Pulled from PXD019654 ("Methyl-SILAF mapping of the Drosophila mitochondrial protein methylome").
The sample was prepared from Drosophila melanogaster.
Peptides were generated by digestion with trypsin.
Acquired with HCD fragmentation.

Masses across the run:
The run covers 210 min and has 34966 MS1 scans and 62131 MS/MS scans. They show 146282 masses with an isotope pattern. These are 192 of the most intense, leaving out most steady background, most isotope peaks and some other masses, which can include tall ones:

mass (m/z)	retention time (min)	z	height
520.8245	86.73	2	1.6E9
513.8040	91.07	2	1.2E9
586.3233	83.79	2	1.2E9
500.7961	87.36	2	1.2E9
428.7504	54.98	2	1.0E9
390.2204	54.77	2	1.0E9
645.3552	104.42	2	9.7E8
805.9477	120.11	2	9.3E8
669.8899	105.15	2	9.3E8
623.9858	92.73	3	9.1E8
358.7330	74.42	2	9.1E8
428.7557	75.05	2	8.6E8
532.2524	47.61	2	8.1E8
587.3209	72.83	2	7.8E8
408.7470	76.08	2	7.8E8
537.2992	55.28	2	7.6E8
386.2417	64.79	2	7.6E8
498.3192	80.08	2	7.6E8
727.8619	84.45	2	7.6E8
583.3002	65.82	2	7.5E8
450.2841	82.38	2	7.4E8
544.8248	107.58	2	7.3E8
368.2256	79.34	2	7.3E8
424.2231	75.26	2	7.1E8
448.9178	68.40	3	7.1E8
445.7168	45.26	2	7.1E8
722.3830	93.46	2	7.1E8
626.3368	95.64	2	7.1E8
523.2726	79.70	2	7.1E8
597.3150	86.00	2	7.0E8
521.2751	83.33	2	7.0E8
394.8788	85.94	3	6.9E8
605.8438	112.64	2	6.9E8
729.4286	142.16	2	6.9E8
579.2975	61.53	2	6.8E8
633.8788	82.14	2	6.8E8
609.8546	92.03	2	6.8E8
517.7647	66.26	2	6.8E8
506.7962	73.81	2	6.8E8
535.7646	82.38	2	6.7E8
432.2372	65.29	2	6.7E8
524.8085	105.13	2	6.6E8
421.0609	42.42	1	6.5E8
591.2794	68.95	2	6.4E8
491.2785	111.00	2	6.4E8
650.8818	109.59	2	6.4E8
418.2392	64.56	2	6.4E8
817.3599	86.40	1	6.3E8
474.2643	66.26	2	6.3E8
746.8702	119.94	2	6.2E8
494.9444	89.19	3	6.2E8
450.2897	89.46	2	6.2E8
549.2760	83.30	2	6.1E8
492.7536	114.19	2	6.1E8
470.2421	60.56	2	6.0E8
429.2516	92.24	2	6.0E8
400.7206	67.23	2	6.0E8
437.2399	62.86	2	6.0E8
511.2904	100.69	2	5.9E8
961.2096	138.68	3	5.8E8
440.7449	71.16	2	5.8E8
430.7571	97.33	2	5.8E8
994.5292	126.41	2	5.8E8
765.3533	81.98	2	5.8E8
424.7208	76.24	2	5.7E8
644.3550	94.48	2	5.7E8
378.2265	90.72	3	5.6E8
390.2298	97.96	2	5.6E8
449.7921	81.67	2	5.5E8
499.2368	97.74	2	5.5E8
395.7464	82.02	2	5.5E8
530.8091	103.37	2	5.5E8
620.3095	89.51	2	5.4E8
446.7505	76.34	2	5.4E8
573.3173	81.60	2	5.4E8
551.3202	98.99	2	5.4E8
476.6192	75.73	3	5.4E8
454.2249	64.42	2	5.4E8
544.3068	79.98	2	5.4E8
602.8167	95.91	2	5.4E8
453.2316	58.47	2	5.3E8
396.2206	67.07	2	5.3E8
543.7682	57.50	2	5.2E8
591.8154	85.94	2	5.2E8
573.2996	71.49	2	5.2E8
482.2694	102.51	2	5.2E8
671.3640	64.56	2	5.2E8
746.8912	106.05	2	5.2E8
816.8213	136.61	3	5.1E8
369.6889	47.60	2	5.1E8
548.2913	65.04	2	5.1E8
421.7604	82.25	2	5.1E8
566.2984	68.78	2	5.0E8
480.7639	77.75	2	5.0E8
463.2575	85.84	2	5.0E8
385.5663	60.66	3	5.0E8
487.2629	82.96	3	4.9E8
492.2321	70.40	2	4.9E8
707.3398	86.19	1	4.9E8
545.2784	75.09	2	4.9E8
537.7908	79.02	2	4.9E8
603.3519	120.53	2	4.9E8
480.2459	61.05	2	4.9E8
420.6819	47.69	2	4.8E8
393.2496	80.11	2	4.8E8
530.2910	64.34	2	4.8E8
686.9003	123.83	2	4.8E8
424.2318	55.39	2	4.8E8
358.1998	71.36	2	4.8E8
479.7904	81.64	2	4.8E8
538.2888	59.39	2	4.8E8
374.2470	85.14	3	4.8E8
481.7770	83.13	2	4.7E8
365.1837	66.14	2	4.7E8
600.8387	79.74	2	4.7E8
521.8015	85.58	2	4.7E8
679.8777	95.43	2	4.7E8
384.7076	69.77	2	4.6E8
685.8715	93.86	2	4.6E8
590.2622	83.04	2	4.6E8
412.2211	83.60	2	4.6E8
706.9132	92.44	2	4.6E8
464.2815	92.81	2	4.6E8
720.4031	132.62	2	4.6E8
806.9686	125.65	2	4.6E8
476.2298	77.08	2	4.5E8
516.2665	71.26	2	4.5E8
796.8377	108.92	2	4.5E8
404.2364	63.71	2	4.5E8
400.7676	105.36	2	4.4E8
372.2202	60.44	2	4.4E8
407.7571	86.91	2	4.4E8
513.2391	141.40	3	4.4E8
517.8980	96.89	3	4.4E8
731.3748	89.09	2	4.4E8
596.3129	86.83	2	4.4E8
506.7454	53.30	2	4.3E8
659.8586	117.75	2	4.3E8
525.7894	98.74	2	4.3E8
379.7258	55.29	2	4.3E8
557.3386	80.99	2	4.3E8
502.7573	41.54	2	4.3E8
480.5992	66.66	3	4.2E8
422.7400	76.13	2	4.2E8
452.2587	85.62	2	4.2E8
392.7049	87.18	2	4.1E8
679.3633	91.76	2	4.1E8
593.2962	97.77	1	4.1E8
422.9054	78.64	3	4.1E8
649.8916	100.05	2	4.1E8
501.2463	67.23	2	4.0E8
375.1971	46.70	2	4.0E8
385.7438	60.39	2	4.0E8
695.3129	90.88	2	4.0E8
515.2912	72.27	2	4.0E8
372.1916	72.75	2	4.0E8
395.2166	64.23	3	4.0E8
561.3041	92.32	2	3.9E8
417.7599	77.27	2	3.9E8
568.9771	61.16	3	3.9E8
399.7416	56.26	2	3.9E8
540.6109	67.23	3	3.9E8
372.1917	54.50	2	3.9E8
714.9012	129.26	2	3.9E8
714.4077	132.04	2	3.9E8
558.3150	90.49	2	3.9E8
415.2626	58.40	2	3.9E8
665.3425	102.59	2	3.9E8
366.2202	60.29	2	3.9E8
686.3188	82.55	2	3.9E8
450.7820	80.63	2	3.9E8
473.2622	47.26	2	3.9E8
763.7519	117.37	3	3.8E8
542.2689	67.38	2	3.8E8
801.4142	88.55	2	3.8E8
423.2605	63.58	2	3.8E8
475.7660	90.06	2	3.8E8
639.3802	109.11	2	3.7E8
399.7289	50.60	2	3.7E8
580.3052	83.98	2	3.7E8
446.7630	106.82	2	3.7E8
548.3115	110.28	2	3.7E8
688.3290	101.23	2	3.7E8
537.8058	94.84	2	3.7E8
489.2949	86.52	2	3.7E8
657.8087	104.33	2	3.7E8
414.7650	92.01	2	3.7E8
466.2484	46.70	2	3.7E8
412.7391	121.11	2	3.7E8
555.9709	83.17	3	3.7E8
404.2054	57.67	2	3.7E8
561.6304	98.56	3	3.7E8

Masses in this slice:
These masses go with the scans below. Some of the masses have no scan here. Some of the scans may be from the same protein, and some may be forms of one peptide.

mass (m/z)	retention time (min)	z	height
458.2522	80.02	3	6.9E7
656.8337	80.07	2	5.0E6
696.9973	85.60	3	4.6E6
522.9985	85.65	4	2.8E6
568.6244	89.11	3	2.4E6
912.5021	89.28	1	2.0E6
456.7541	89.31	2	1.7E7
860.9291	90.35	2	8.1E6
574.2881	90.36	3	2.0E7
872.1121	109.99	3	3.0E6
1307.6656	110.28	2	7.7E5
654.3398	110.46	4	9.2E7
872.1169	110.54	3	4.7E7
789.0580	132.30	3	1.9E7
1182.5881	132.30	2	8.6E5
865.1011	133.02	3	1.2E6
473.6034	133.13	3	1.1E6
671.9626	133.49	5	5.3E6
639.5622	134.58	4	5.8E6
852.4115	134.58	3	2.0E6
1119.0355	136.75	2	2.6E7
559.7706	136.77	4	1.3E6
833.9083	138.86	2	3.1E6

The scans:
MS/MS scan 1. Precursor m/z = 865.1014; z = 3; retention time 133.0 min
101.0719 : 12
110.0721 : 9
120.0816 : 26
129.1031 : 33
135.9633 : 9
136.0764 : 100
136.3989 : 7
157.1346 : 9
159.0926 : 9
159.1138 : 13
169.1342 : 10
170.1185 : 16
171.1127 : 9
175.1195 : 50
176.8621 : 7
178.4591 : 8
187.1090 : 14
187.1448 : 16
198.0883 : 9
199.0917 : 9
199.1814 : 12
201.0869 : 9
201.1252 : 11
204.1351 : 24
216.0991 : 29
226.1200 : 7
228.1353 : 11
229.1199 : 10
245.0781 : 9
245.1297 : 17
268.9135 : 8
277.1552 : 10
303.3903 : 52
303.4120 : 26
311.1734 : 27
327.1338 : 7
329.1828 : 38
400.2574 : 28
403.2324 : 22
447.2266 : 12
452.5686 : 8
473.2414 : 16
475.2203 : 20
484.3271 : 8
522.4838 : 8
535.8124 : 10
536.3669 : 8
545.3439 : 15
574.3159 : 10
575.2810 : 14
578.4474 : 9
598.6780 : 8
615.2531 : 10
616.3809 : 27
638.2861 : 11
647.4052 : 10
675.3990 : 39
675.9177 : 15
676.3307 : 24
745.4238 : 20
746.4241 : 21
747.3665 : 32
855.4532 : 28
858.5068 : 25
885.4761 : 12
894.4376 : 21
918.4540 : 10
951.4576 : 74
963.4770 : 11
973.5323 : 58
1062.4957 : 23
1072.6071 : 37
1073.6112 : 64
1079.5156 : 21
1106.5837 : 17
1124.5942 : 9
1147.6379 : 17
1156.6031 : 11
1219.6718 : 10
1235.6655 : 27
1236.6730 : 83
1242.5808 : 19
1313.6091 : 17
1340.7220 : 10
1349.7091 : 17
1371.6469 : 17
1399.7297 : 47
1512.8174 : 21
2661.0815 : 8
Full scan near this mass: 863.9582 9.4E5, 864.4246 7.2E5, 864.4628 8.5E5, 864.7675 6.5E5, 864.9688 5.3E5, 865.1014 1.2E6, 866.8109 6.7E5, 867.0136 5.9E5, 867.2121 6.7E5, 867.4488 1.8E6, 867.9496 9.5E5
Suggested sequence: KRNLYPFIDMAYQGFATGDIDR picked at isotope +2
Estimated confidence: firm
Alternative assignments: none
Source protein: Aspartate aminotransferase (Got2-RA, H5V866)
Peak labels: 101.0719 (imm(Q)); 120.0816 (imm(F)); 136.0764 (imm(Y)); 175.1195 (y1); 403.2324 (y3); 473.2414 (int(PFID)); 574.3159 (b9++); 575.2810 (y5); 647.4052 (a5); 675.3990 (b5); 676.3307 (y6); 747.3665 (y7); 894.4376 (y8); 951.4576 (y9); 1062.4957 (y10-NH3); 1079.5156 (y10); 1147.6379 (b9); 1242.5808 (y11); 1313.6091 (y12); 1349.7091 (b11)

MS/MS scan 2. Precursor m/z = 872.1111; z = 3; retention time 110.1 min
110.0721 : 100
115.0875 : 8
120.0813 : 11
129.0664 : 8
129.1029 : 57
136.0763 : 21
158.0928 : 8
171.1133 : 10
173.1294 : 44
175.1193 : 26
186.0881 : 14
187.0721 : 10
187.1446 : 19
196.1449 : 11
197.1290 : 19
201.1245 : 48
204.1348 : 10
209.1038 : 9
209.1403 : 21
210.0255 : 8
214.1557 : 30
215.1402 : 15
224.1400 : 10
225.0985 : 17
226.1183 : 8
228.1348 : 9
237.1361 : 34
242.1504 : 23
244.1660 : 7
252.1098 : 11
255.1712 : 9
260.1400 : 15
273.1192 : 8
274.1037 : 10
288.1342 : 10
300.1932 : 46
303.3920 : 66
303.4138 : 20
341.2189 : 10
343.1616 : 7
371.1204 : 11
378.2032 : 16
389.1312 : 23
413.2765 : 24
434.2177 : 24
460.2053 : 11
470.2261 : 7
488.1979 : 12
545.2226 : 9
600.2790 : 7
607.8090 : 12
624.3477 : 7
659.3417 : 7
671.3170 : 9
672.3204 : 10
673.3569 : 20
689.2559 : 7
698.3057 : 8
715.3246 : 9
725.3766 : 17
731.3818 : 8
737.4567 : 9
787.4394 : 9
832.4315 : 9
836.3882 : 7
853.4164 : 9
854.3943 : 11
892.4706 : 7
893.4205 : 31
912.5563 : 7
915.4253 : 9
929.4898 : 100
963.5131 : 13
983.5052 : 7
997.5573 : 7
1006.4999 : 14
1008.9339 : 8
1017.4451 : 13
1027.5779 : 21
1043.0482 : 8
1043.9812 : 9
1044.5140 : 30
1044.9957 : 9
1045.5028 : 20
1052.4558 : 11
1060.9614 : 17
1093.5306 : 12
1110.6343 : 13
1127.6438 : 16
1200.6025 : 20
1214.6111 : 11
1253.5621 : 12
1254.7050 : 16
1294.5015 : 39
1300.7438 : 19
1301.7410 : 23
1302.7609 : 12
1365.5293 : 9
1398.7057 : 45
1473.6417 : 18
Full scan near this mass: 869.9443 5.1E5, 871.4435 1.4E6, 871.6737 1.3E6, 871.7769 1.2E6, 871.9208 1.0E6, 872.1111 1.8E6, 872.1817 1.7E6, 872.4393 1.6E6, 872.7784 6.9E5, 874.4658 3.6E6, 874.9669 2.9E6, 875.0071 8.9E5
Suggested sequence: SIVLLHAC(cam)AHNPTGVDPTLEQWR
Estimated confidence: good
Alternative assignments: none
Source protein: Aspartate aminotransferase (Got2-RA, H5V866)
Peak labels: 110.0721 (imm(H)); 158.0928 (y1-NH3); 173.1294 (a2); 175.1193 (y1); 201.1245 (b2); 300.1932 (b3); 413.2765 (b4); 470.2261 (int(PTGVD)); 731.3818 (y5); 832.4315 (y6); 929.4898 (y7); 1044.5140 (y8); 1044.9957 (y18++); 1045.5028 (y18++ iso1); 1200.6025 (y10); 1398.7057 (y12)

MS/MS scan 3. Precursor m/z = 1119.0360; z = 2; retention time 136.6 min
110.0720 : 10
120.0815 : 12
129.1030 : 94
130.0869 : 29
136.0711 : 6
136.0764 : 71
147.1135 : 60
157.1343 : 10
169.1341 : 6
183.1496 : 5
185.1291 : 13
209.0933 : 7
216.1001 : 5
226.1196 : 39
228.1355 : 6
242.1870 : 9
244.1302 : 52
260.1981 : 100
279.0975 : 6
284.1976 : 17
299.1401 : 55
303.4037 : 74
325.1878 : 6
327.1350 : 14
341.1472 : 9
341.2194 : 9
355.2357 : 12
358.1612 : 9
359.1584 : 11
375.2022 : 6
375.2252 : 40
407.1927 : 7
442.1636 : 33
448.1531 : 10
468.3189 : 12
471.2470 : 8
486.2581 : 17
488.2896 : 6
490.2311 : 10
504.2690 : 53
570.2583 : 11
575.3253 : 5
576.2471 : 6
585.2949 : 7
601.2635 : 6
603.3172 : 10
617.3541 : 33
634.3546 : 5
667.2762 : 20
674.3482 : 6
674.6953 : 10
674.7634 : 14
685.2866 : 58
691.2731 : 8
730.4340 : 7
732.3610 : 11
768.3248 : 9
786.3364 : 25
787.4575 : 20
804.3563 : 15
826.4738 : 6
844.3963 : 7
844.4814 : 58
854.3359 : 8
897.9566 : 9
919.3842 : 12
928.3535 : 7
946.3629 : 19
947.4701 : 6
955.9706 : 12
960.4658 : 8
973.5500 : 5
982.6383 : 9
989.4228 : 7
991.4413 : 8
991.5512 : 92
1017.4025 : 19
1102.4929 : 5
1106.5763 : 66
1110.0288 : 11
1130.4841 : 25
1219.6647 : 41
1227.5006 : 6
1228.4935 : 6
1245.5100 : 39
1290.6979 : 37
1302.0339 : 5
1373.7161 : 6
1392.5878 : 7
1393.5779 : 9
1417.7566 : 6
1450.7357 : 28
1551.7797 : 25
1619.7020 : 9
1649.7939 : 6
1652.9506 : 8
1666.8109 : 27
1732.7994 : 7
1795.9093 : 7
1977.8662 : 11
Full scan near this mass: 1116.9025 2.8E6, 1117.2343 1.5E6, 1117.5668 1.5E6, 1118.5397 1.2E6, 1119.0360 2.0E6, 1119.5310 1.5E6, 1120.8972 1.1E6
Suggested sequence: YYDKDTC(cam)ALDFGGLIEDLK picked at isotope +1
Estimated confidence: firm
Alternative assignments: none
Source protein: Aspartate aminotransferase (Got2-RA, H5V866)
Peak labels: 120.0815 (imm(F)); 129.1030 (y1-H2O); 130.0869 (y1-NH3); 136.0764 (imm(Y)); 147.1135 (y1); 157.1343 (int(AL-CO)); 185.1291 (int(AL)); 228.1355 (int(GGL)); 242.1870 (y2-H2O); 244.1302 (int(DK)); 260.1981 (y2); 279.0975 (int(YD)); 284.1976 (int(GLI)); 299.1401 (a2); 327.1350 (b2); 341.2194 (int(GGLI)); 358.1612 (int(IED)); 359.1584 (int(DKD)); 375.2022 (int(FGGL)); 375.2252 (y3); 407.1927 (int(YDK)); 442.1636 (b3); 448.1531 (int(DTC(cam)A)); 471.2470 (int(LIED)); 486.2581 (y4-H2O); 504.2690 (y4); 570.2583 (b4); 617.3541 (y5); 667.2762 (b5-H2O); 685.2866 (b5); 730.4340 (y6); 768.3248 (b6-H2O); 786.3364 (b6); 787.4575 (y7); 826.4738 (y8-H2O); 844.4814 (y8); 897.9566 (y16++); 928.3535 (b7-H2O); 946.3629 (b7); 973.5500 (y9-H2O); 991.5512 (y9); 1017.4025 (b8); 1102.4929 (a9); 1106.5763 (y10); 1110.0288 (p-NH3++); 1130.4841 (b9); 1219.6647 (y11); 1227.5006 (b10-H2O); 1228.4935 (b10-NH3); 1245.5100 (b10); 1290.6979 (y12); 1392.5878 (b11); 1450.7357 (y13); 1551.7797 (y14); 1619.7020 (b14); 1649.7939 (y15-NH3); 1666.8109 (y15); 1732.7994 (b15)

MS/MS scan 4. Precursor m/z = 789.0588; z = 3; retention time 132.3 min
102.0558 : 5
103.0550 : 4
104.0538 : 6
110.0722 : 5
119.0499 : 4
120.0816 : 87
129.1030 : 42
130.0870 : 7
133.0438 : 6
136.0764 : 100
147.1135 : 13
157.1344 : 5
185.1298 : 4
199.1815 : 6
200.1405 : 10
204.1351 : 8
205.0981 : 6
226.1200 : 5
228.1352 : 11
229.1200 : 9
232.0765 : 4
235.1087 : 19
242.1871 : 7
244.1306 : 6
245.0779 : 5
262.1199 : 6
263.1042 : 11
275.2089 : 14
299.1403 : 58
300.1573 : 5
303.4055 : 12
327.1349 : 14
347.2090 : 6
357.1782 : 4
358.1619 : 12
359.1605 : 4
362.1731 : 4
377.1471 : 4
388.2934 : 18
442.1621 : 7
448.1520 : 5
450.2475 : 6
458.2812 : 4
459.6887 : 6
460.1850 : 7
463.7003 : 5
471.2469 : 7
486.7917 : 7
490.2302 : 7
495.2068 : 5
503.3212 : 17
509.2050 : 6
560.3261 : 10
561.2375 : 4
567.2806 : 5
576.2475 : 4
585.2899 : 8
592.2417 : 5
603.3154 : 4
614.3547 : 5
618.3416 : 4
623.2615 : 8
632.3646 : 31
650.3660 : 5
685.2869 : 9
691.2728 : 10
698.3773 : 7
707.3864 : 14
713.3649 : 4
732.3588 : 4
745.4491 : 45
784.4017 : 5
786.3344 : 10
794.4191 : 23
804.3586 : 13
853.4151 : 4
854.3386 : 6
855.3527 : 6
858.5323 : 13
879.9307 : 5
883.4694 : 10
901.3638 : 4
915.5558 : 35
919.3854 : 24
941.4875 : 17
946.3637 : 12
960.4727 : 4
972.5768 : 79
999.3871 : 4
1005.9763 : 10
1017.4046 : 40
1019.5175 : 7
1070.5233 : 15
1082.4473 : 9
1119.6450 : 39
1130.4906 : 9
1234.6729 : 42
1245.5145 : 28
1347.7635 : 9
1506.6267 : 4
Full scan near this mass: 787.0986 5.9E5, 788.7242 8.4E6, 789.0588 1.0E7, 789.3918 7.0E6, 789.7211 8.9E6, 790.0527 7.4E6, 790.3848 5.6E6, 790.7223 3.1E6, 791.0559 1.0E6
Suggested sequence: YYDKDTC(cam)ALDFGGLIEDLKK picked at isotope +1
Estimated confidence: firm
Alternative assignments: none
Source protein: Aspartate aminotransferase (Got2-RA, H5V866)
Peak labels: 102.0558 (imm(E)); 120.0816 (imm(F)); 129.1030 (y1-H2O); 130.0870 (y1-NH3); 133.0438 (imm(C(cam))); 136.0764 (imm(Y)); 147.1135 (y1); 157.1344 (int(AL-CO)); 185.1298 (int(AL)); 205.0981 (int(FG)); 228.1352 (int(GGL)); 229.1200 (int(LD)); 232.0765 (int(C(cam)A)); 235.1087 (int(DF-CO)); 242.1871 (int(LK)); 244.1306 (int(DK)); 245.0779 (int(ED)); 262.1199 (int(FGG)); 263.1042 (int(DF)); 275.2089 (y2); 299.1403 (a2); 300.1573 (int(ALD)); 327.1349 (b2); 358.1619 (int(IED)); 359.1605 (int(DKD)); 377.1471 (int(DFGG)); 388.2934 (y3); 442.1621 (b3); 448.1520 (int(DTC(cam)A)); 458.2812 (y8++); 460.1850 (int(C(cam)ALD)); 471.2469 (int(LIED)); 486.7917 (y9++); 503.3212 (y4); 509.2050 (b8++); 560.3261 (y10++); 614.3547 (y5-H2O); 623.2615 (b10++); 632.3646 (y5); 685.2869 (b5); 745.4491 (y6); 786.3344 (b6); 858.5323 (y7); 915.5558 (y8); 946.3637 (b7); 972.5768 (y9); 999.3871 (b8-H2O); 1017.4046 (b8); 1019.5175 (y18++); 1119.6450 (y10); 1130.4906 (b9); 1234.6729 (y11); 1245.5145 (b10); 1347.7635 (y12); 1506.6267 (b13)

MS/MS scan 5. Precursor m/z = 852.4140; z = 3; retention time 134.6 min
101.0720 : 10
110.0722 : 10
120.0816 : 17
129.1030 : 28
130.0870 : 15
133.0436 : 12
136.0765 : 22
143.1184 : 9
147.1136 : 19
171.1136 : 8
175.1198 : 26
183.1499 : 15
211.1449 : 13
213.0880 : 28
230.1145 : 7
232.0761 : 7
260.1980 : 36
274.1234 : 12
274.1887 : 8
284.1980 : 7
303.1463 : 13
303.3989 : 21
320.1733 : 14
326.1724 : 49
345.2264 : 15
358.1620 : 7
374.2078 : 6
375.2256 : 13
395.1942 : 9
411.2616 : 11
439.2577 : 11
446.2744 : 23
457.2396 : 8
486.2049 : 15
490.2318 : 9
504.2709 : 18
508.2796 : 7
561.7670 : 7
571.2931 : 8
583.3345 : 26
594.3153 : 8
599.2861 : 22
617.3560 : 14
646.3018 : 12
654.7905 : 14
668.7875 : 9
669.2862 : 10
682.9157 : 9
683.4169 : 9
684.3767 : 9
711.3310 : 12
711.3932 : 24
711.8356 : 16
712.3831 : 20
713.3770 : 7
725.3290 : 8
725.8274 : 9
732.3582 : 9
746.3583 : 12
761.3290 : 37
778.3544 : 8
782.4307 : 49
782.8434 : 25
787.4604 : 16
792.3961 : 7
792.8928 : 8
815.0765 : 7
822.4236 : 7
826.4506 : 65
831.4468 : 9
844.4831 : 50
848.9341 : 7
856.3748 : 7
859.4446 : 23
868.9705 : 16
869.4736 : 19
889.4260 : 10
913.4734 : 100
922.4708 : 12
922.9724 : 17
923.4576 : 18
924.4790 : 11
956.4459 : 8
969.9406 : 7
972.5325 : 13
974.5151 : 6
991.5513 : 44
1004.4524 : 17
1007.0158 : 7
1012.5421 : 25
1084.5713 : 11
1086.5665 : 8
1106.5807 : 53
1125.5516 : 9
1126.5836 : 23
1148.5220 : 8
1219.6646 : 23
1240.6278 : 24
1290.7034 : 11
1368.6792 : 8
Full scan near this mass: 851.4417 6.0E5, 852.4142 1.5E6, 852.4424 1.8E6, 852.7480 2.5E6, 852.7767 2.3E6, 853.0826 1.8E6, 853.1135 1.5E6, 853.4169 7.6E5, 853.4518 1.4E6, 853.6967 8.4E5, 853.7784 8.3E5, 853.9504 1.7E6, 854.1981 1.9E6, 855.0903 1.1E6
Suggested sequence: YRYYDKDTC(cam)ALDFGGLIEDLK
Estimated confidence: firm
Alternative assignments: none
Source protein: Aspartate aminotransferase (Got2-RA, H5V866)
Peak labels: 120.0816 (imm(F)); 129.1030 (y1-H2O); 130.0870 (y1-NH3); 133.0436 (imm(C(cam))); 136.0765 (imm(Y)); 147.1136 (y1); 260.1980 (y2); 284.1980 (int(GLI)); 303.1463 (b2-NH3); 320.1733 (b2); 358.1620 (int(IED)); 375.2256 (y3); 504.2709 (y4); 617.3560 (y5); 646.3018 (b4); 668.7875 (b10++); 669.2862 (b10++ iso1); 725.3290 (b11++); 725.8274 (b11++ iso1); 761.3290 (b5); 782.8434 (b12++); 787.4604 (y7); 844.4831 (y8); 856.3748 (b13++); 889.4260 (b6); 969.9406 (b16++); 991.5513 (y9); 1004.4524 (b7); 1106.5807 (y10); 1148.5220 (b19++); 1219.6646 (y11); 1290.7034 (y12)

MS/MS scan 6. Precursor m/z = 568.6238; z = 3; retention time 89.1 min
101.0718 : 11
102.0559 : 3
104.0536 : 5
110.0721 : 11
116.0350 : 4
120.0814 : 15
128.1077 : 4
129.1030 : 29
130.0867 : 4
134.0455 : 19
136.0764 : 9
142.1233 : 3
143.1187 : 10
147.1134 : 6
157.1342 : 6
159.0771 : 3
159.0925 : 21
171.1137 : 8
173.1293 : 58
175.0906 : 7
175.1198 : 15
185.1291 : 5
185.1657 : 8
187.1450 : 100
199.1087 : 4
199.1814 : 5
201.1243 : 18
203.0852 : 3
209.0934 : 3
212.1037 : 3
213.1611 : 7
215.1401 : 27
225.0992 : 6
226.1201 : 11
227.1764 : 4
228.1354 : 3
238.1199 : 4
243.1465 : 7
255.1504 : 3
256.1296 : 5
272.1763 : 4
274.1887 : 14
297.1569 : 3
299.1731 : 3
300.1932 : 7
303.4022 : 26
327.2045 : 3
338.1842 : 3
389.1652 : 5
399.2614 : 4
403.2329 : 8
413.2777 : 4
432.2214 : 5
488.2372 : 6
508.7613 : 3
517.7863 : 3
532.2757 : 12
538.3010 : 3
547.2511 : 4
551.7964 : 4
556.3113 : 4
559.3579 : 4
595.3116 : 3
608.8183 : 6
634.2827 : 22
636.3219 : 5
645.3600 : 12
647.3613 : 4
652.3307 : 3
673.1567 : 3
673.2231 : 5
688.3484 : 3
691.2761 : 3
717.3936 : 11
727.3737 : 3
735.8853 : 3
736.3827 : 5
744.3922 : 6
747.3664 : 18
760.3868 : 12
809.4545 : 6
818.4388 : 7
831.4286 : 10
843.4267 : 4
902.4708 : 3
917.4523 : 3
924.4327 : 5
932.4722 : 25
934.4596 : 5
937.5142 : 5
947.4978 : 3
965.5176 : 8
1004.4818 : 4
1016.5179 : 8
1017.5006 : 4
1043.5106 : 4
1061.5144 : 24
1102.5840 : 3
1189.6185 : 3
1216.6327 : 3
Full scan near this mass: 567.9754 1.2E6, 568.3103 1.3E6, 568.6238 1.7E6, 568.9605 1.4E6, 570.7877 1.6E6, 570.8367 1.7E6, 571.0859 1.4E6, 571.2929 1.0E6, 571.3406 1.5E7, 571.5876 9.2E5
Against scan 2, this peptide measures about 910.46 Da lighter. Recurring here: that scan's b2, b3 and b4. Shifted by that mass: that scan's y12 to 488.2372 (y5 here).
Suggested sequence: SIVLLHAC(cam)AHNPTGVD
Estimated confidence: fair
Alternative assignments: none
Source protein: Aspartate aminotransferase (Got2-RA, H5V866), if the peptide is right
Peak labels: 110.0721 (imm(H)); 116.0350 (y1-H2O); 134.0455 (y1); 173.1293 (a2); 201.1243 (b2); 300.1932 (b3); 413.2777 (b4); 488.2372 (y5); 551.7964 (b10++); 608.8183 (b11++); 727.3737 (b14-H2O++); 736.3827 (b14++); 1102.5840 (b10); 1216.6327 (b11)

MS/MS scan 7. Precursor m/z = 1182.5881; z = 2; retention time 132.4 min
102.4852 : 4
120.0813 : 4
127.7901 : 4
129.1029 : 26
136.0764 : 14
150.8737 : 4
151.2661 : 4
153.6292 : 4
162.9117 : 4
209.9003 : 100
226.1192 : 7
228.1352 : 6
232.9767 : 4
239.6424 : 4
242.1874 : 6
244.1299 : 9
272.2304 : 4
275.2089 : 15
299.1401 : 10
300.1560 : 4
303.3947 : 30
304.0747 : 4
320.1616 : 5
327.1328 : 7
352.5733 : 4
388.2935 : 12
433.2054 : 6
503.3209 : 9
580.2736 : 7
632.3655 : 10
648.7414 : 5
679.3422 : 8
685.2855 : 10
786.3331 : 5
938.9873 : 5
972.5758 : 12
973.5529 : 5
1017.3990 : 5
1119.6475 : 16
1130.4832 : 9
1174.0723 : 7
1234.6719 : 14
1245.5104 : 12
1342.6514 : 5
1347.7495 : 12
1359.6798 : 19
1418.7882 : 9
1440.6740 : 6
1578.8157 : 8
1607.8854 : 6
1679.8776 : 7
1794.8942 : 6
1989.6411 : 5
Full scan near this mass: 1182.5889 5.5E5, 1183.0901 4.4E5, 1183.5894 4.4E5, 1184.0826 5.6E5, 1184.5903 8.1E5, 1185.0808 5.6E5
Suggested sequence: YYDKDTC(cam)ALDFGGLIEDLKK
Estimated confidence: good
Alternative assignments: none
Source protein: Aspartate aminotransferase (Got2-RA, H5V866)
Peak labels: 120.0813 (imm(F)); 129.1029 (y1-H2O); 136.0764 (imm(Y)); 228.1352 (int(GGL)); 242.1874 (int(LK)); 244.1299 (int(DK)); 275.2089 (y2); 299.1401 (a2); 300.1560 (int(ALD)); 327.1328 (b2); 388.2935 (y3); 503.3209 (y4); 632.3655 (y5); 685.2855 (b5); 786.3331 (b6); 972.5758 (y9); 1017.3990 (b8); 1119.6475 (y10); 1130.4832 (b9); 1174.0723 (p-NH3++); 1234.6719 (y11); 1245.5104 (b10); 1347.7495 (y12); 1418.7882 (y13); 1578.8157 (y14); 1679.8776 (y15); 1794.8942 (y16)

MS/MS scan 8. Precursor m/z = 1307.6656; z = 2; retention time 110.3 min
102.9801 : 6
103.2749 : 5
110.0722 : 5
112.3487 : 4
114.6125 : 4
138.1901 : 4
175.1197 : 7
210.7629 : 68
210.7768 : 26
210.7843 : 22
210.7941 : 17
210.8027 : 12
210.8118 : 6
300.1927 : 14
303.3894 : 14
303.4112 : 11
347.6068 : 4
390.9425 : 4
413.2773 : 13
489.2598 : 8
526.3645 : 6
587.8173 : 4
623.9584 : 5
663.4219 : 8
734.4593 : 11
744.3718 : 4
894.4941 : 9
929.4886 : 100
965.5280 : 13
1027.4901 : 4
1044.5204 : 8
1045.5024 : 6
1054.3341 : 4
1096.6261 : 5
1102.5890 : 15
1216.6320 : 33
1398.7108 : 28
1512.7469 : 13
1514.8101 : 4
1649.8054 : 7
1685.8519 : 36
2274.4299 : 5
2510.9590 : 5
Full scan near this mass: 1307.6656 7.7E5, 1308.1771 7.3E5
The same neutral mass as scan 2, at another charge and at about the same time. Recurring here: scan 2's b3, b4, y1, y7, y8 and y12.
Suggested sequence: SIVLLHAC(cam)AHNPTGVDPTLEQWR
Estimated confidence: firm
Alternative assignments: none
Source protein: Aspartate aminotransferase (Got2-RA, H5V866)
Peak labels: 110.0722 (imm(H)); 175.1197 (y1); 300.1927 (b3); 413.2773 (b4); 489.2598 (y3); 526.3645 (b5); 663.4219 (b6); 734.4593 (b7); 894.4941 (b8); 929.4886 (y7); 965.5280 (b9); 1027.4901 (y8-NH3); 1044.5204 (y8); 1102.5890 (b10); 1216.6320 (b11); 1398.7108 (y12); 1512.7469 (y13); 1649.8054 (y14); 1685.8519 (b16)

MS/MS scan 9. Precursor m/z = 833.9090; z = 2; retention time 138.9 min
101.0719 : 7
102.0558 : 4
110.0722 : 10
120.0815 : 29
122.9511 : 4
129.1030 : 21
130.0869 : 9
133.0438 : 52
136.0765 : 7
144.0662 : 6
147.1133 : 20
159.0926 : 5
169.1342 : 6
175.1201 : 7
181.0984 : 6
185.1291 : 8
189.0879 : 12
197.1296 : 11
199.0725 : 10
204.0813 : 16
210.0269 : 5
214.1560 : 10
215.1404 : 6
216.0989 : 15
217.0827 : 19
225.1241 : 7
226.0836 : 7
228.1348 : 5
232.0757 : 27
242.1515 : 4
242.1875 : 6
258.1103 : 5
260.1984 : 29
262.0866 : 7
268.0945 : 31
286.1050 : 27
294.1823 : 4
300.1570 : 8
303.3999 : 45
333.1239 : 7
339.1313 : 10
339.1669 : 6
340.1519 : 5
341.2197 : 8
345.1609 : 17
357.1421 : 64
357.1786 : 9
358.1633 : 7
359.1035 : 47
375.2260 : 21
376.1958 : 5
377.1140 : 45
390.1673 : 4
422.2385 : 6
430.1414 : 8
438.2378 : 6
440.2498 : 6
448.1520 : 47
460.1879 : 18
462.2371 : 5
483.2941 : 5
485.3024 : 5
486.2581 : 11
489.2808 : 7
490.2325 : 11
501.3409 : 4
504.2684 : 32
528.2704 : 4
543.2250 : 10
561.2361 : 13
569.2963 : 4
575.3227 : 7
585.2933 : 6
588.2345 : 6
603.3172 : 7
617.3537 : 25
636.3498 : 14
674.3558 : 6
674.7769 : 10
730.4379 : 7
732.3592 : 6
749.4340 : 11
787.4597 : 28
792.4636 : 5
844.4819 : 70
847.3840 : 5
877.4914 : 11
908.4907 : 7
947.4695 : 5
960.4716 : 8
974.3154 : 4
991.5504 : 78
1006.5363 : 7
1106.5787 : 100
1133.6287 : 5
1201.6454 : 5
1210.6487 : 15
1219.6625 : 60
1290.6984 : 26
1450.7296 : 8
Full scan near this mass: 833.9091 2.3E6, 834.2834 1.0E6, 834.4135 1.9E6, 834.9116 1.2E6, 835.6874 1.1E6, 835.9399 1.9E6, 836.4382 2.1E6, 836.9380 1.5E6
Against scan 5, the neutral mass is about 888.42 Da lighter. Recurring here: scan 5's y4, y5, y7, y8, y9, y10, y11 and y12.
Suggested sequence: DTC(cam)ALDFGGLIEDLK
Estimated confidence: firm
Alternative assignments: none
Source protein: Aspartate aminotransferase (Got2-RA, H5V866)
Peak labels: 102.0558 (imm(E)); 120.0815 (imm(F)); 129.1030 (y1-H2O); 130.0869 (y1-NH3); 133.0438 (imm(C(cam))); 147.1133 (y1); 185.1291 (int(AL)); 189.0879 (a2); 199.0725 (b2-H2O); 204.0813 (int(C(cam)A-CO)); 217.0827 (b2); 228.1348 (int(GGL)); 232.0757 (int(C(cam)A)); 242.1875 (y2-H2O); 260.1984 (y2); 262.0866 (int(TC(cam))); 300.1570 (int(ALD)); 333.1239 (int(TC(cam)A)); 340.1519 (int(IED-H2O)); 341.2197 (int(GGLI)); 345.1609 (int(C(cam)AL)); 358.1633 (int(IED)); 359.1035 (b3-H2O); 375.2260 (y3); 377.1140 (b3); 430.1414 (b4-H2O); 448.1520 (b4); 460.1879 (int(C(cam)ALD)); 486.2581 (y4-H2O); 504.2684 (y4); 543.2250 (b5-H2O); 561.2361 (b5); 617.3537 (y5); 730.4379 (y6); 787.4597 (y7); 844.4819 (y8); 991.5504 (y9); 1106.5787 (y10); 1201.6454 (y11-H2O); 1219.6625 (y11); 1290.6984 (y12); 1450.7296 (y13)
Likely co-fragmented peptide: QIDVPSFSGSFGILAK (2+), giving 242.1515 (b2); 357.1786 (b3); 501.3409 (y5); 792.4636 (y8); 1210.6487 (y12)

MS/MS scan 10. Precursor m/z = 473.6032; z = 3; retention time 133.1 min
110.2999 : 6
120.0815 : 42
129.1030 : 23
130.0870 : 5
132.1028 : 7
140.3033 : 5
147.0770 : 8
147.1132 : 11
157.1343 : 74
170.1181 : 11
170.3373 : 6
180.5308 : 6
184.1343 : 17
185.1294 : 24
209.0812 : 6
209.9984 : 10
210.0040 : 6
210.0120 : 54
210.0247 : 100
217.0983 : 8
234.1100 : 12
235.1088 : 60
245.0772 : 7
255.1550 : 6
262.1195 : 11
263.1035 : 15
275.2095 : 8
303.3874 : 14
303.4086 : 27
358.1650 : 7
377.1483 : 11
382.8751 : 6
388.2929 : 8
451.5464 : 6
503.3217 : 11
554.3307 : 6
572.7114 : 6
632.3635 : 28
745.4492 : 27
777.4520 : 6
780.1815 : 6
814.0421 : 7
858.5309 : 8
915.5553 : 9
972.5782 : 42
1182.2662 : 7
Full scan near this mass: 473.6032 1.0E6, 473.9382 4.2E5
Against scan 7, the neutral mass is about 945.37 Da lighter. Shared peaks include that scan's y2, y3, y4, y5 and y9.
Suggested sequence: ALDFGGLIEDLKK
Estimated confidence: firm
Alternative assignments: none
Source protein: Aspartate aminotransferase (Got2-RA, H5V866)
Peak labels: 120.0815 (imm(F)); 129.1030 (y1-H2O); 130.0870 (y1-NH3); 147.1132 (y1); 157.1343 (a2); 185.1294 (b2); 262.1195 (int(FGG)); 275.2095 (y2); 358.1650 (int(IED)); 377.1483 (int(DFGG)); 388.2929 (y3); 503.3217 (y4); 632.3635 (y5); 745.4492 (y6); 858.5309 (y7); 915.5553 (y8); 972.5782 (y9)

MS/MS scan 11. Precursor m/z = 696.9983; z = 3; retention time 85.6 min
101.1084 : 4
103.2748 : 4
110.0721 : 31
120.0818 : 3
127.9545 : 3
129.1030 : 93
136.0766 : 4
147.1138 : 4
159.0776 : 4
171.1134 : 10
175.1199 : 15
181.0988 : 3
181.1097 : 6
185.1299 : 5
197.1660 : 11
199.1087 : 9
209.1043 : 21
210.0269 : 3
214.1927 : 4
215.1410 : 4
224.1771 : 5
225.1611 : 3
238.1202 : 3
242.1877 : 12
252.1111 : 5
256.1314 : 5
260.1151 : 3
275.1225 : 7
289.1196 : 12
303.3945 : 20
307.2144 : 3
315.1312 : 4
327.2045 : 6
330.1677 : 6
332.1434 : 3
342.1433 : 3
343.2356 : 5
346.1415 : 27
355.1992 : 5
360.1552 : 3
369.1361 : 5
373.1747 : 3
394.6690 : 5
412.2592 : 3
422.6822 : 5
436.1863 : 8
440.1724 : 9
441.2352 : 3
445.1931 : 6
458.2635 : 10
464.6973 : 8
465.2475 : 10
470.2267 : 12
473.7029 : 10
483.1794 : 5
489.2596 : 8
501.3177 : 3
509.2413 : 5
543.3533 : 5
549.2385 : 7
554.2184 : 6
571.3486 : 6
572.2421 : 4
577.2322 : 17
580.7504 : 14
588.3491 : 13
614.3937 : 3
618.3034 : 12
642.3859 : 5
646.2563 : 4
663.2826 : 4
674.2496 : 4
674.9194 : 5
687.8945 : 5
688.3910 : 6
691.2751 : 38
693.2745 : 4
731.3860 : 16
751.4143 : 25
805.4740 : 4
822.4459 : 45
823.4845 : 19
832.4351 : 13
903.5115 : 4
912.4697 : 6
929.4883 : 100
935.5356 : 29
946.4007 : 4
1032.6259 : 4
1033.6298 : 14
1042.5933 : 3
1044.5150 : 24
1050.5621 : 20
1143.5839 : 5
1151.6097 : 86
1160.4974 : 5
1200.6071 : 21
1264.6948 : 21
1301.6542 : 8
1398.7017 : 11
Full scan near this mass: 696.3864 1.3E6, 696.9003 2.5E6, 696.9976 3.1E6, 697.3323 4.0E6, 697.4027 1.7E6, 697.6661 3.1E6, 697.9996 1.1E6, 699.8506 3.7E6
Relative to scan 2, this peptide measures about 525.34 Da lighter. The peaks in common include scan 2's y1, y5, y6, y7, y8, y10 and y12.
Suggested sequence: HAC(cam)AHNPTGVDPTLEQWR
Estimated confidence: firm
Alternative assignments: none
Source protein: Aspartate aminotransferase (Got2-RA, H5V866)
Peak labels: 110.0721 (imm(H)); 159.0776 (int(TG)); 171.1134 (int(PT-CO)); 175.1199 (y1); 181.0988 (int(PT-H2O)); 181.1097 (a2); 199.1087 (int(PT)); 209.1043 (b2); 215.1410 (int(TL)); 238.1202 (int(PTG-H2O)); 252.1111 (int(HN)); 256.1314 (int(PTG)); 289.1196 (b5++); 346.1415 (b6++); 355.1992 (int(PTGV)); 369.1361 (b3); 373.1747 (int(TGVD)); 394.6690 (b7++); 436.1863 (b8-H2O++); 440.1724 (b4); 441.2352 (int(PTLE)); 445.1931 (b8++); 464.6973 (b9-H2O++); 465.2475 (y7++); 470.2267 (int(PTGVD)); 473.7029 (b9++); 483.1794 (int(C(cam)AHN)); 489.2596 (y3); 549.2385 (a5); 572.2421 (b11-NH3++); 577.2322 (b5); 580.7504 (b11++); 618.3034 (y4); 663.2826 (a6); 674.2496 (b6-NH3); 691.2751 (b6); 731.3860 (y5); 832.4351 (y6); 912.4697 (y7-NH3); 929.4883 (y7); 946.4007 (b9); 1044.5150 (y8); 1143.5839 (y9); 1160.4974 (b11); 1200.6071 (y10); 1301.6542 (y11); 1398.7017 (y12)

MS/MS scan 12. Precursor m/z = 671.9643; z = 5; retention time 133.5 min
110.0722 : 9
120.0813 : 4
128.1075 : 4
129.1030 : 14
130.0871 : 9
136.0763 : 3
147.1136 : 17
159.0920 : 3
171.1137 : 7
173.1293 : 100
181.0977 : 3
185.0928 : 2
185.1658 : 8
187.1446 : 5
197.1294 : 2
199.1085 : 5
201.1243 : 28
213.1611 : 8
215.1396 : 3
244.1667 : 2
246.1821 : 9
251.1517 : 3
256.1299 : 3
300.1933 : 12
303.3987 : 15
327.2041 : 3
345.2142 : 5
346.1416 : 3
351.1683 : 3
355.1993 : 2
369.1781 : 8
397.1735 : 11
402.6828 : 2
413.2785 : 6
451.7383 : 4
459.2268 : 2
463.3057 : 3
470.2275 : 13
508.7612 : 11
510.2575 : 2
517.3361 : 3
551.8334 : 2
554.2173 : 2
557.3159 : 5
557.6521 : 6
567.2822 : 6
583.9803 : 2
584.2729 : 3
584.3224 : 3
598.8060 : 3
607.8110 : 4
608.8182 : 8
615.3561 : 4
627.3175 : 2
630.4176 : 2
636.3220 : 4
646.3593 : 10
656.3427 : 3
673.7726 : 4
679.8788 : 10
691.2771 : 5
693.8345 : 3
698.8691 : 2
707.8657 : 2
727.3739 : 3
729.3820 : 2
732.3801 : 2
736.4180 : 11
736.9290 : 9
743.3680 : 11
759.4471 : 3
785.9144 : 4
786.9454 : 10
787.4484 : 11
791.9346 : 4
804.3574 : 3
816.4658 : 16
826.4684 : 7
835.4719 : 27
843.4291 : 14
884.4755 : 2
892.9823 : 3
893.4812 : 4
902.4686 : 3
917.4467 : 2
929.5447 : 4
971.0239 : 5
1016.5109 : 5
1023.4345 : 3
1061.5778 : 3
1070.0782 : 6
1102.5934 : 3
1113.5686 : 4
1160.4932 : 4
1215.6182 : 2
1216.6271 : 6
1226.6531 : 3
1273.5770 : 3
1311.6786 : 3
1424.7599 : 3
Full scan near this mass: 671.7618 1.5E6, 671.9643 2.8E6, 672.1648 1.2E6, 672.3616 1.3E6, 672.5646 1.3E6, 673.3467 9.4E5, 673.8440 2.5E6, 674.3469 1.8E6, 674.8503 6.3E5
Suggested sequence: SIVLLHAC(cam)AHNPTGVDPTLEQWREISALVK picked at isotope +1
Estimated confidence: firm
Alternative assignments: none
Source protein: Aspartate aminotransferase (Got2-RA, H5V866)
Peak labels: 110.0722 (imm(H)); 129.1030 (y1-H2O); 130.0871 (y1-NH3); 147.1136 (y1); 159.0920 (imm(W)); 171.1137 (int(PT-CO)); 173.1293 (a2); 181.0977 (int(PT-H2O)); 185.1658 (int(IV-CO)); 187.1446 (int(TL-CO)); 197.1294 (int(TL-H2O)); 199.1085 (int(PT)); 201.1243 (b2); 213.1611 (int(IV)); 215.1396 (int(TL)); 246.1821 (y2); 251.1517 (int(LH)); 256.1299 (int(PTG)); 300.1933 (b3); 355.1993 (int(PTGV)); 369.1781 (int(GVDP)); 413.2785 (b4); 463.3057 (int(VLLH)); 470.2275 (int(PTGVD)); 517.3361 (y5); 557.3159 (y14+++); 557.6521 (y14+++ iso1); 567.2822 (int(PTGVDP)); 608.8182 (b11++); 615.3561 (y10++); 630.4176 (y6); 679.8788 (y11++); 698.8691 (b13-H2O++); 707.8657 (b13++); 727.3739 (b14-H2O++); 736.4180 (y12++); 785.9144 (b15++); 786.9454 (y13++); 787.4484 (y13++ iso1); 826.4684 (y14-H2O++); 835.4719 (y14++); 843.4291 (b16++); 884.4755 (y15-NH3++); 892.9823 (y15++); 893.4812 (y15++ iso1); 971.0239 (y17++); 1061.5778 (y19-NH3++); 1070.0782 (y19++); 1102.5934 (b10); 1216.6271 (b11)

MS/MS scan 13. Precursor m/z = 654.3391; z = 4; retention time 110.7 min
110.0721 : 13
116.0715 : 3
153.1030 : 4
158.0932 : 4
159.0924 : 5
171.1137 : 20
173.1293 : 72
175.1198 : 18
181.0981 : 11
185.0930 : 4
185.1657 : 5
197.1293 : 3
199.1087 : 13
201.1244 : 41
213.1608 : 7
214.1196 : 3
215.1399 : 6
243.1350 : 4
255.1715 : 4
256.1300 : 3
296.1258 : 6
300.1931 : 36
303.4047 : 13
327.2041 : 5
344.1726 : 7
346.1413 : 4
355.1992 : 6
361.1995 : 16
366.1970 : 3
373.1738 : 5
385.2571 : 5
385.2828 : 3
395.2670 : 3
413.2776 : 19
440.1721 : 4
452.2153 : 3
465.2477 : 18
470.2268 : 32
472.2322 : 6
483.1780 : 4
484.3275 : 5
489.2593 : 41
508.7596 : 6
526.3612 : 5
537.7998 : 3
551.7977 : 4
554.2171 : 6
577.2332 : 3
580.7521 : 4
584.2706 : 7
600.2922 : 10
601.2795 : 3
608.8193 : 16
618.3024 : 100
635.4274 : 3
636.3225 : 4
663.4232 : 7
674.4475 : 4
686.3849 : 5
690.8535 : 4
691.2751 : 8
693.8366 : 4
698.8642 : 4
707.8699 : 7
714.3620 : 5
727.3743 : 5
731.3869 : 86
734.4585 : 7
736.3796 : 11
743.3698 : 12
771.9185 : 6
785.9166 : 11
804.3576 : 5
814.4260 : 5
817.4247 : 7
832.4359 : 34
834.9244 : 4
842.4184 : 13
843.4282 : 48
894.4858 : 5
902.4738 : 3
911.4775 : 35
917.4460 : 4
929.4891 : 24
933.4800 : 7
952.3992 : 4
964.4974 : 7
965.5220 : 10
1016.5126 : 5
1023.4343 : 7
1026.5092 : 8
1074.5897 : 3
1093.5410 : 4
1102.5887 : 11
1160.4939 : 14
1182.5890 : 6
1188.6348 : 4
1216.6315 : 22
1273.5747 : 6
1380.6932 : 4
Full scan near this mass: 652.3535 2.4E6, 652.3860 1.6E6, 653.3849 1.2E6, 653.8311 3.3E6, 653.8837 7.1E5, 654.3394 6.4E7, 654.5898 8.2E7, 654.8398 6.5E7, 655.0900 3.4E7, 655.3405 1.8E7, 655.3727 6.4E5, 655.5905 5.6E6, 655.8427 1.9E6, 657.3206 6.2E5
The same neutral mass as scan 8, in a different charge state and at about the same time. Shared peaks include that scan's b7, b8, b9, b10, b11, y1, y3 and y7.
Suggested sequence: SIVLLHAC(cam)AHNPTGVDPTLEQWR
Estimated confidence: firm
Alternative assignments: none
Source protein: Aspartate aminotransferase (Got2-RA, H5V866)
Peak labels: 110.0721 (imm(H)); 158.0932 (y1-NH3); 159.0924 (imm(W)); 171.1137 (int(PT-CO)); 173.1293 (a2); 175.1198 (y1); 181.0981 (int(PT-H2O)); 185.1657 (int(IV-CO)); 197.1293 (int(TL-H2O)); 199.1087 (int(PT)); 201.1244 (b2); 213.1608 (int(IV)); 215.1399 (int(TL)); 243.1350 (int(LE)); 256.1300 (int(PTG)); 300.1931 (b3); 344.1726 (y2-NH3); 355.1992 (int(PTGV)); 361.1995 (y2); 366.1970 (y5++); 373.1738 (int(TGVD)); 385.2828 (a4); 395.2670 (b4-H2O); 413.2776 (b4); 440.1721 (int(HAC(cam)A)); 465.2477 (y7++); 470.2268 (int(PTGVD)); 472.2322 (y3-NH3); 483.1780 (int(C(cam)AHN)); 489.2593 (y3); 526.3612 (b5); 551.7977 (b10++); 600.2922 (y4-H2O); 601.2795 (y4-NH3); 608.8193 (b11++); 618.3024 (y4); 635.4274 (a6); 663.4232 (b6); 690.8535 (y12-H2O++); 698.8642 (b13-H2O++); 707.8699 (b13++); 714.3620 (y5-NH3); 727.3743 (b14-H2O++); 731.3869 (y5); 734.4585 (b7); 736.3796 (b14++); 785.9166 (b15++); 814.4260 (y6-H2O); 832.4359 (y6); 843.4282 (b16++); 894.4858 (b8); 911.4775 (y7-H2O); 929.4891 (y7); 933.4800 (b18-H2O++); 965.5220 (b9); 1026.5092 (y8-H2O); 1074.5897 (a10); 1102.5887 (b10); 1182.5890 (y10-H2O); 1188.6348 (a11); 1216.6315 (b11); 1380.6932 (y12-H2O)

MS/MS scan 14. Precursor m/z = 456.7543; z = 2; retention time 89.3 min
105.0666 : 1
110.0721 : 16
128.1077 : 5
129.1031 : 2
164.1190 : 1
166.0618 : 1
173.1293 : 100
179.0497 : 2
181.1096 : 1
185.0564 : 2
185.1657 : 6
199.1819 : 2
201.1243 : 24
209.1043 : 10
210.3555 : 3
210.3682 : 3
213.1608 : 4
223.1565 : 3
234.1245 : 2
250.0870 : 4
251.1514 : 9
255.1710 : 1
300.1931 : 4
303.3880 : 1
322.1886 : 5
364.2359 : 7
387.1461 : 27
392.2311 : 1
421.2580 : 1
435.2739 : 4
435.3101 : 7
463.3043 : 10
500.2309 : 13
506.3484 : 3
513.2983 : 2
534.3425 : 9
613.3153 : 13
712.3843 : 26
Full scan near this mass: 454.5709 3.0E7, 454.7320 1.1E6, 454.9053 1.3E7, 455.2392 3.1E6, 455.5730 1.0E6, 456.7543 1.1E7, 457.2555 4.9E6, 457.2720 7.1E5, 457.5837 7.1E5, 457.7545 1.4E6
Suggested sequence: SIVLLHAC(cam)
Estimated confidence: firm
Alternative assignments: none
Source protein: Aspartate aminotransferase (Got2-RA, H5V866)
Peak labels: 110.0721 (imm(H)); 173.1293 (a2); 179.0497 (y1); 181.1096 (int(HA-CO)); 185.1657 (int(IV-CO)); 201.1243 (b2); 209.1043 (int(HA)); 213.1608 (int(IV)); 223.1565 (int(LH-CO)); 250.0870 (y2); 251.1514 (int(LH)); 300.1931 (b3); 322.1886 (int(LHA)); 364.2359 (int(LLH)); 387.1461 (y3); 435.2739 (int(LLHA)); 463.3043 (int(VLLH)); 500.2309 (y4); 613.3153 (y5); 712.3843 (y6)

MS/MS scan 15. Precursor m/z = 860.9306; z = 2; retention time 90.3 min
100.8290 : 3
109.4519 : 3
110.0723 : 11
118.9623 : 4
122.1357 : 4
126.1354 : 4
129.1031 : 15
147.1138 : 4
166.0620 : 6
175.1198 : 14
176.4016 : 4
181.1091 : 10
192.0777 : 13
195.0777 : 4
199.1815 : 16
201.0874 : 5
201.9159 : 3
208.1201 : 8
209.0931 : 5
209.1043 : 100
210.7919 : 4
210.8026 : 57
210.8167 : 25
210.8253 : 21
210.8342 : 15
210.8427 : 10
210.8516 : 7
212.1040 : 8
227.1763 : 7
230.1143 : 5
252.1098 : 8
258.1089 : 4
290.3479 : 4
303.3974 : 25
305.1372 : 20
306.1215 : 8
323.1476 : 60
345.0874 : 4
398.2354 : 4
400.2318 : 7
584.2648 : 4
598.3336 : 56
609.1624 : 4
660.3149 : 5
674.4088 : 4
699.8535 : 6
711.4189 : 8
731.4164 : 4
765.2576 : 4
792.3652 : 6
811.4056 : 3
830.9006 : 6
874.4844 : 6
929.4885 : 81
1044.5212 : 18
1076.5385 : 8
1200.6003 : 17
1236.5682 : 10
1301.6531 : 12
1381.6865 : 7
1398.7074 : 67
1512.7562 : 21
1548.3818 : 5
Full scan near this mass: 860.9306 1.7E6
Compared with scan 11, this peptide measures about 368.13 Da lighter. Shared peaks include that scan's y1, y7, y8, y10, y11 and y12. Moved by the same mass: that scan's b5 to 209.1043 (b2 here), b6 to 323.1476 (b3 here), b11 to 792.3652 (b8 here).
Suggested sequence: AHNPTGVDPTLEQWR
Estimated confidence: firm
Alternative assignments: none
Source protein: Aspartate aminotransferase (Got2-RA, H5V866)
Peak labels: 110.0723 (imm(H)); 175.1198 (y1); 181.1091 (a2); 209.1043 (b2); 212.1040 (int(NP)); 230.1143 (int(EQ-CO)); 252.1098 (int(HN)); 258.1089 (int(EQ)); 305.1372 (b3-H2O); 306.1215 (b3-NH3); 323.1476 (b3); 660.3149 (b7-NH3); 699.8535 (y12++); 792.3652 (b8); 929.4885 (y7); 1044.5212 (y8); 1200.6003 (y10); 1301.6531 (y11); 1381.6865 (y12-NH3); 1398.7074 (y12); 1512.7562 (y13)

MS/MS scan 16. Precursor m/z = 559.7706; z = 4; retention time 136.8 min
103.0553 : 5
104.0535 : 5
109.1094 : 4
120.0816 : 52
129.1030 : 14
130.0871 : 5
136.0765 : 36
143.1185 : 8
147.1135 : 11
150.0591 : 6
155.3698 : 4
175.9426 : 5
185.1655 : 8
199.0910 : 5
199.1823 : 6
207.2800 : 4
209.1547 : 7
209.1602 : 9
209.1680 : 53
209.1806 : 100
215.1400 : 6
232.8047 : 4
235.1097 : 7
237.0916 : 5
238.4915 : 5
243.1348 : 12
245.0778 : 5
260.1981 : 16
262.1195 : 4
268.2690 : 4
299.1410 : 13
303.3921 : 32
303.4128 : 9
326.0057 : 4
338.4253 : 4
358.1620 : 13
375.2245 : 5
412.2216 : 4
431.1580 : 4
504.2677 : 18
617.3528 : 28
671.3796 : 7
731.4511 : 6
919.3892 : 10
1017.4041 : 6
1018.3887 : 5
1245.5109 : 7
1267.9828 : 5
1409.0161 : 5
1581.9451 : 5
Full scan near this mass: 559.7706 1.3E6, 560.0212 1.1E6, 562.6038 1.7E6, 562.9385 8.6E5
Relative to scan 7, this peptide measures about 128.11 Da lighter. Recurring here: scan 7's b8 and b10. Shifted by that mass: that scan's y5 to 504.2677 (y4 here).
Suggested sequence: YYDKDTC(cam)ALDFGGLIEDLK
Estimated confidence: good
Alternative assignments: none
Source protein: Aspartate aminotransferase (Got2-RA, H5V866)
Peak labels: 120.0816 (imm(F)); 129.1030 (y1-H2O); 130.0871 (y1-NH3); 136.0765 (imm(Y)); 147.1135 (y1); 260.1981 (y2); 262.1195 (int(FGG)); 299.1410 (a2); 358.1620 (int(IED)); 375.2245 (y3); 504.2677 (y4); 617.3528 (y5); 1017.4041 (b8); 1245.5109 (b10)

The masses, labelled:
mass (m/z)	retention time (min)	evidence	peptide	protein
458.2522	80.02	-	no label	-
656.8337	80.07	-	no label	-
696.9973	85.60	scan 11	HAC(cam)AHNPTGVDPTLEQWR	Got2-RA
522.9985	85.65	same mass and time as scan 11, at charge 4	HAC(cam)AHNPTGVDPTLEQWR	Got2-RA
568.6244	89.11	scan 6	SIVLLHAC(cam)AHNPTGVD (uncertain)	Got2-RA, if the peptide is right
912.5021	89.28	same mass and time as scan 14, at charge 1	SIVLLHAC(cam)	Got2-RA
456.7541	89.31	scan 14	SIVLLHAC(cam)	Got2-RA
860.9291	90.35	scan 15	AHNPTGVDPTLEQWR	Got2-RA
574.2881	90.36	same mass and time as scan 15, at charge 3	AHNPTGVDPTLEQWR	Got2-RA
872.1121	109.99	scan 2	SIVLLHAC(cam)AHNPTGVDPTLEQWR	Got2-RA
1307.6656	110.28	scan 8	SIVLLHAC(cam)AHNPTGVDPTLEQWR	Got2-RA
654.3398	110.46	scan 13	SIVLLHAC(cam)AHNPTGVDPTLEQWR	Got2-RA
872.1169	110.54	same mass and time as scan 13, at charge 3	SIVLLHAC(cam)AHNPTGVDPTLEQWR	Got2-RA
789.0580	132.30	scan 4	YYDKDTC(cam)ALDFGGLIEDLKK picked at isotope +1	Got2-RA
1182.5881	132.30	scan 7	YYDKDTC(cam)ALDFGGLIEDLKK	Got2-RA
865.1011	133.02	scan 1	KRNLYPFIDMAYQGFATGDIDR picked at isotope +2	Got2-RA
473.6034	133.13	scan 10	ALDFGGLIEDLKK	Got2-RA
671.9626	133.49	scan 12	SIVLLHAC(cam)AHNPTGVDPTLEQWREISALVK picked at isotope +1	Got2-RA
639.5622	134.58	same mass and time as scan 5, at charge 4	YRYYDKDTC(cam)ALDFGGLIEDLK	Got2-RA
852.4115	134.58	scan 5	YRYYDKDTC(cam)ALDFGGLIEDLK	Got2-RA
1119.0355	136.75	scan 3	YYDKDTC(cam)ALDFGGLIEDLK picked at isotope +1	Got2-RA
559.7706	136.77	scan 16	YYDKDTC(cam)ALDFGGLIEDLK	Got2-RA
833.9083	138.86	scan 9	DTC(cam)ALDFGGLIEDLK	Got2-RA

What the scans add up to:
- Scans 1, 2, 3, 4, 5, 7, 8, 9, 10, 11, 12, 13, 14, 15 and 16: 11 peptides of Aspartate aminotransferase (Got2-RA, H5V866). These scans cover residues 181-202 and 207-258 of its 432 residues. Scan 6 may belong here too.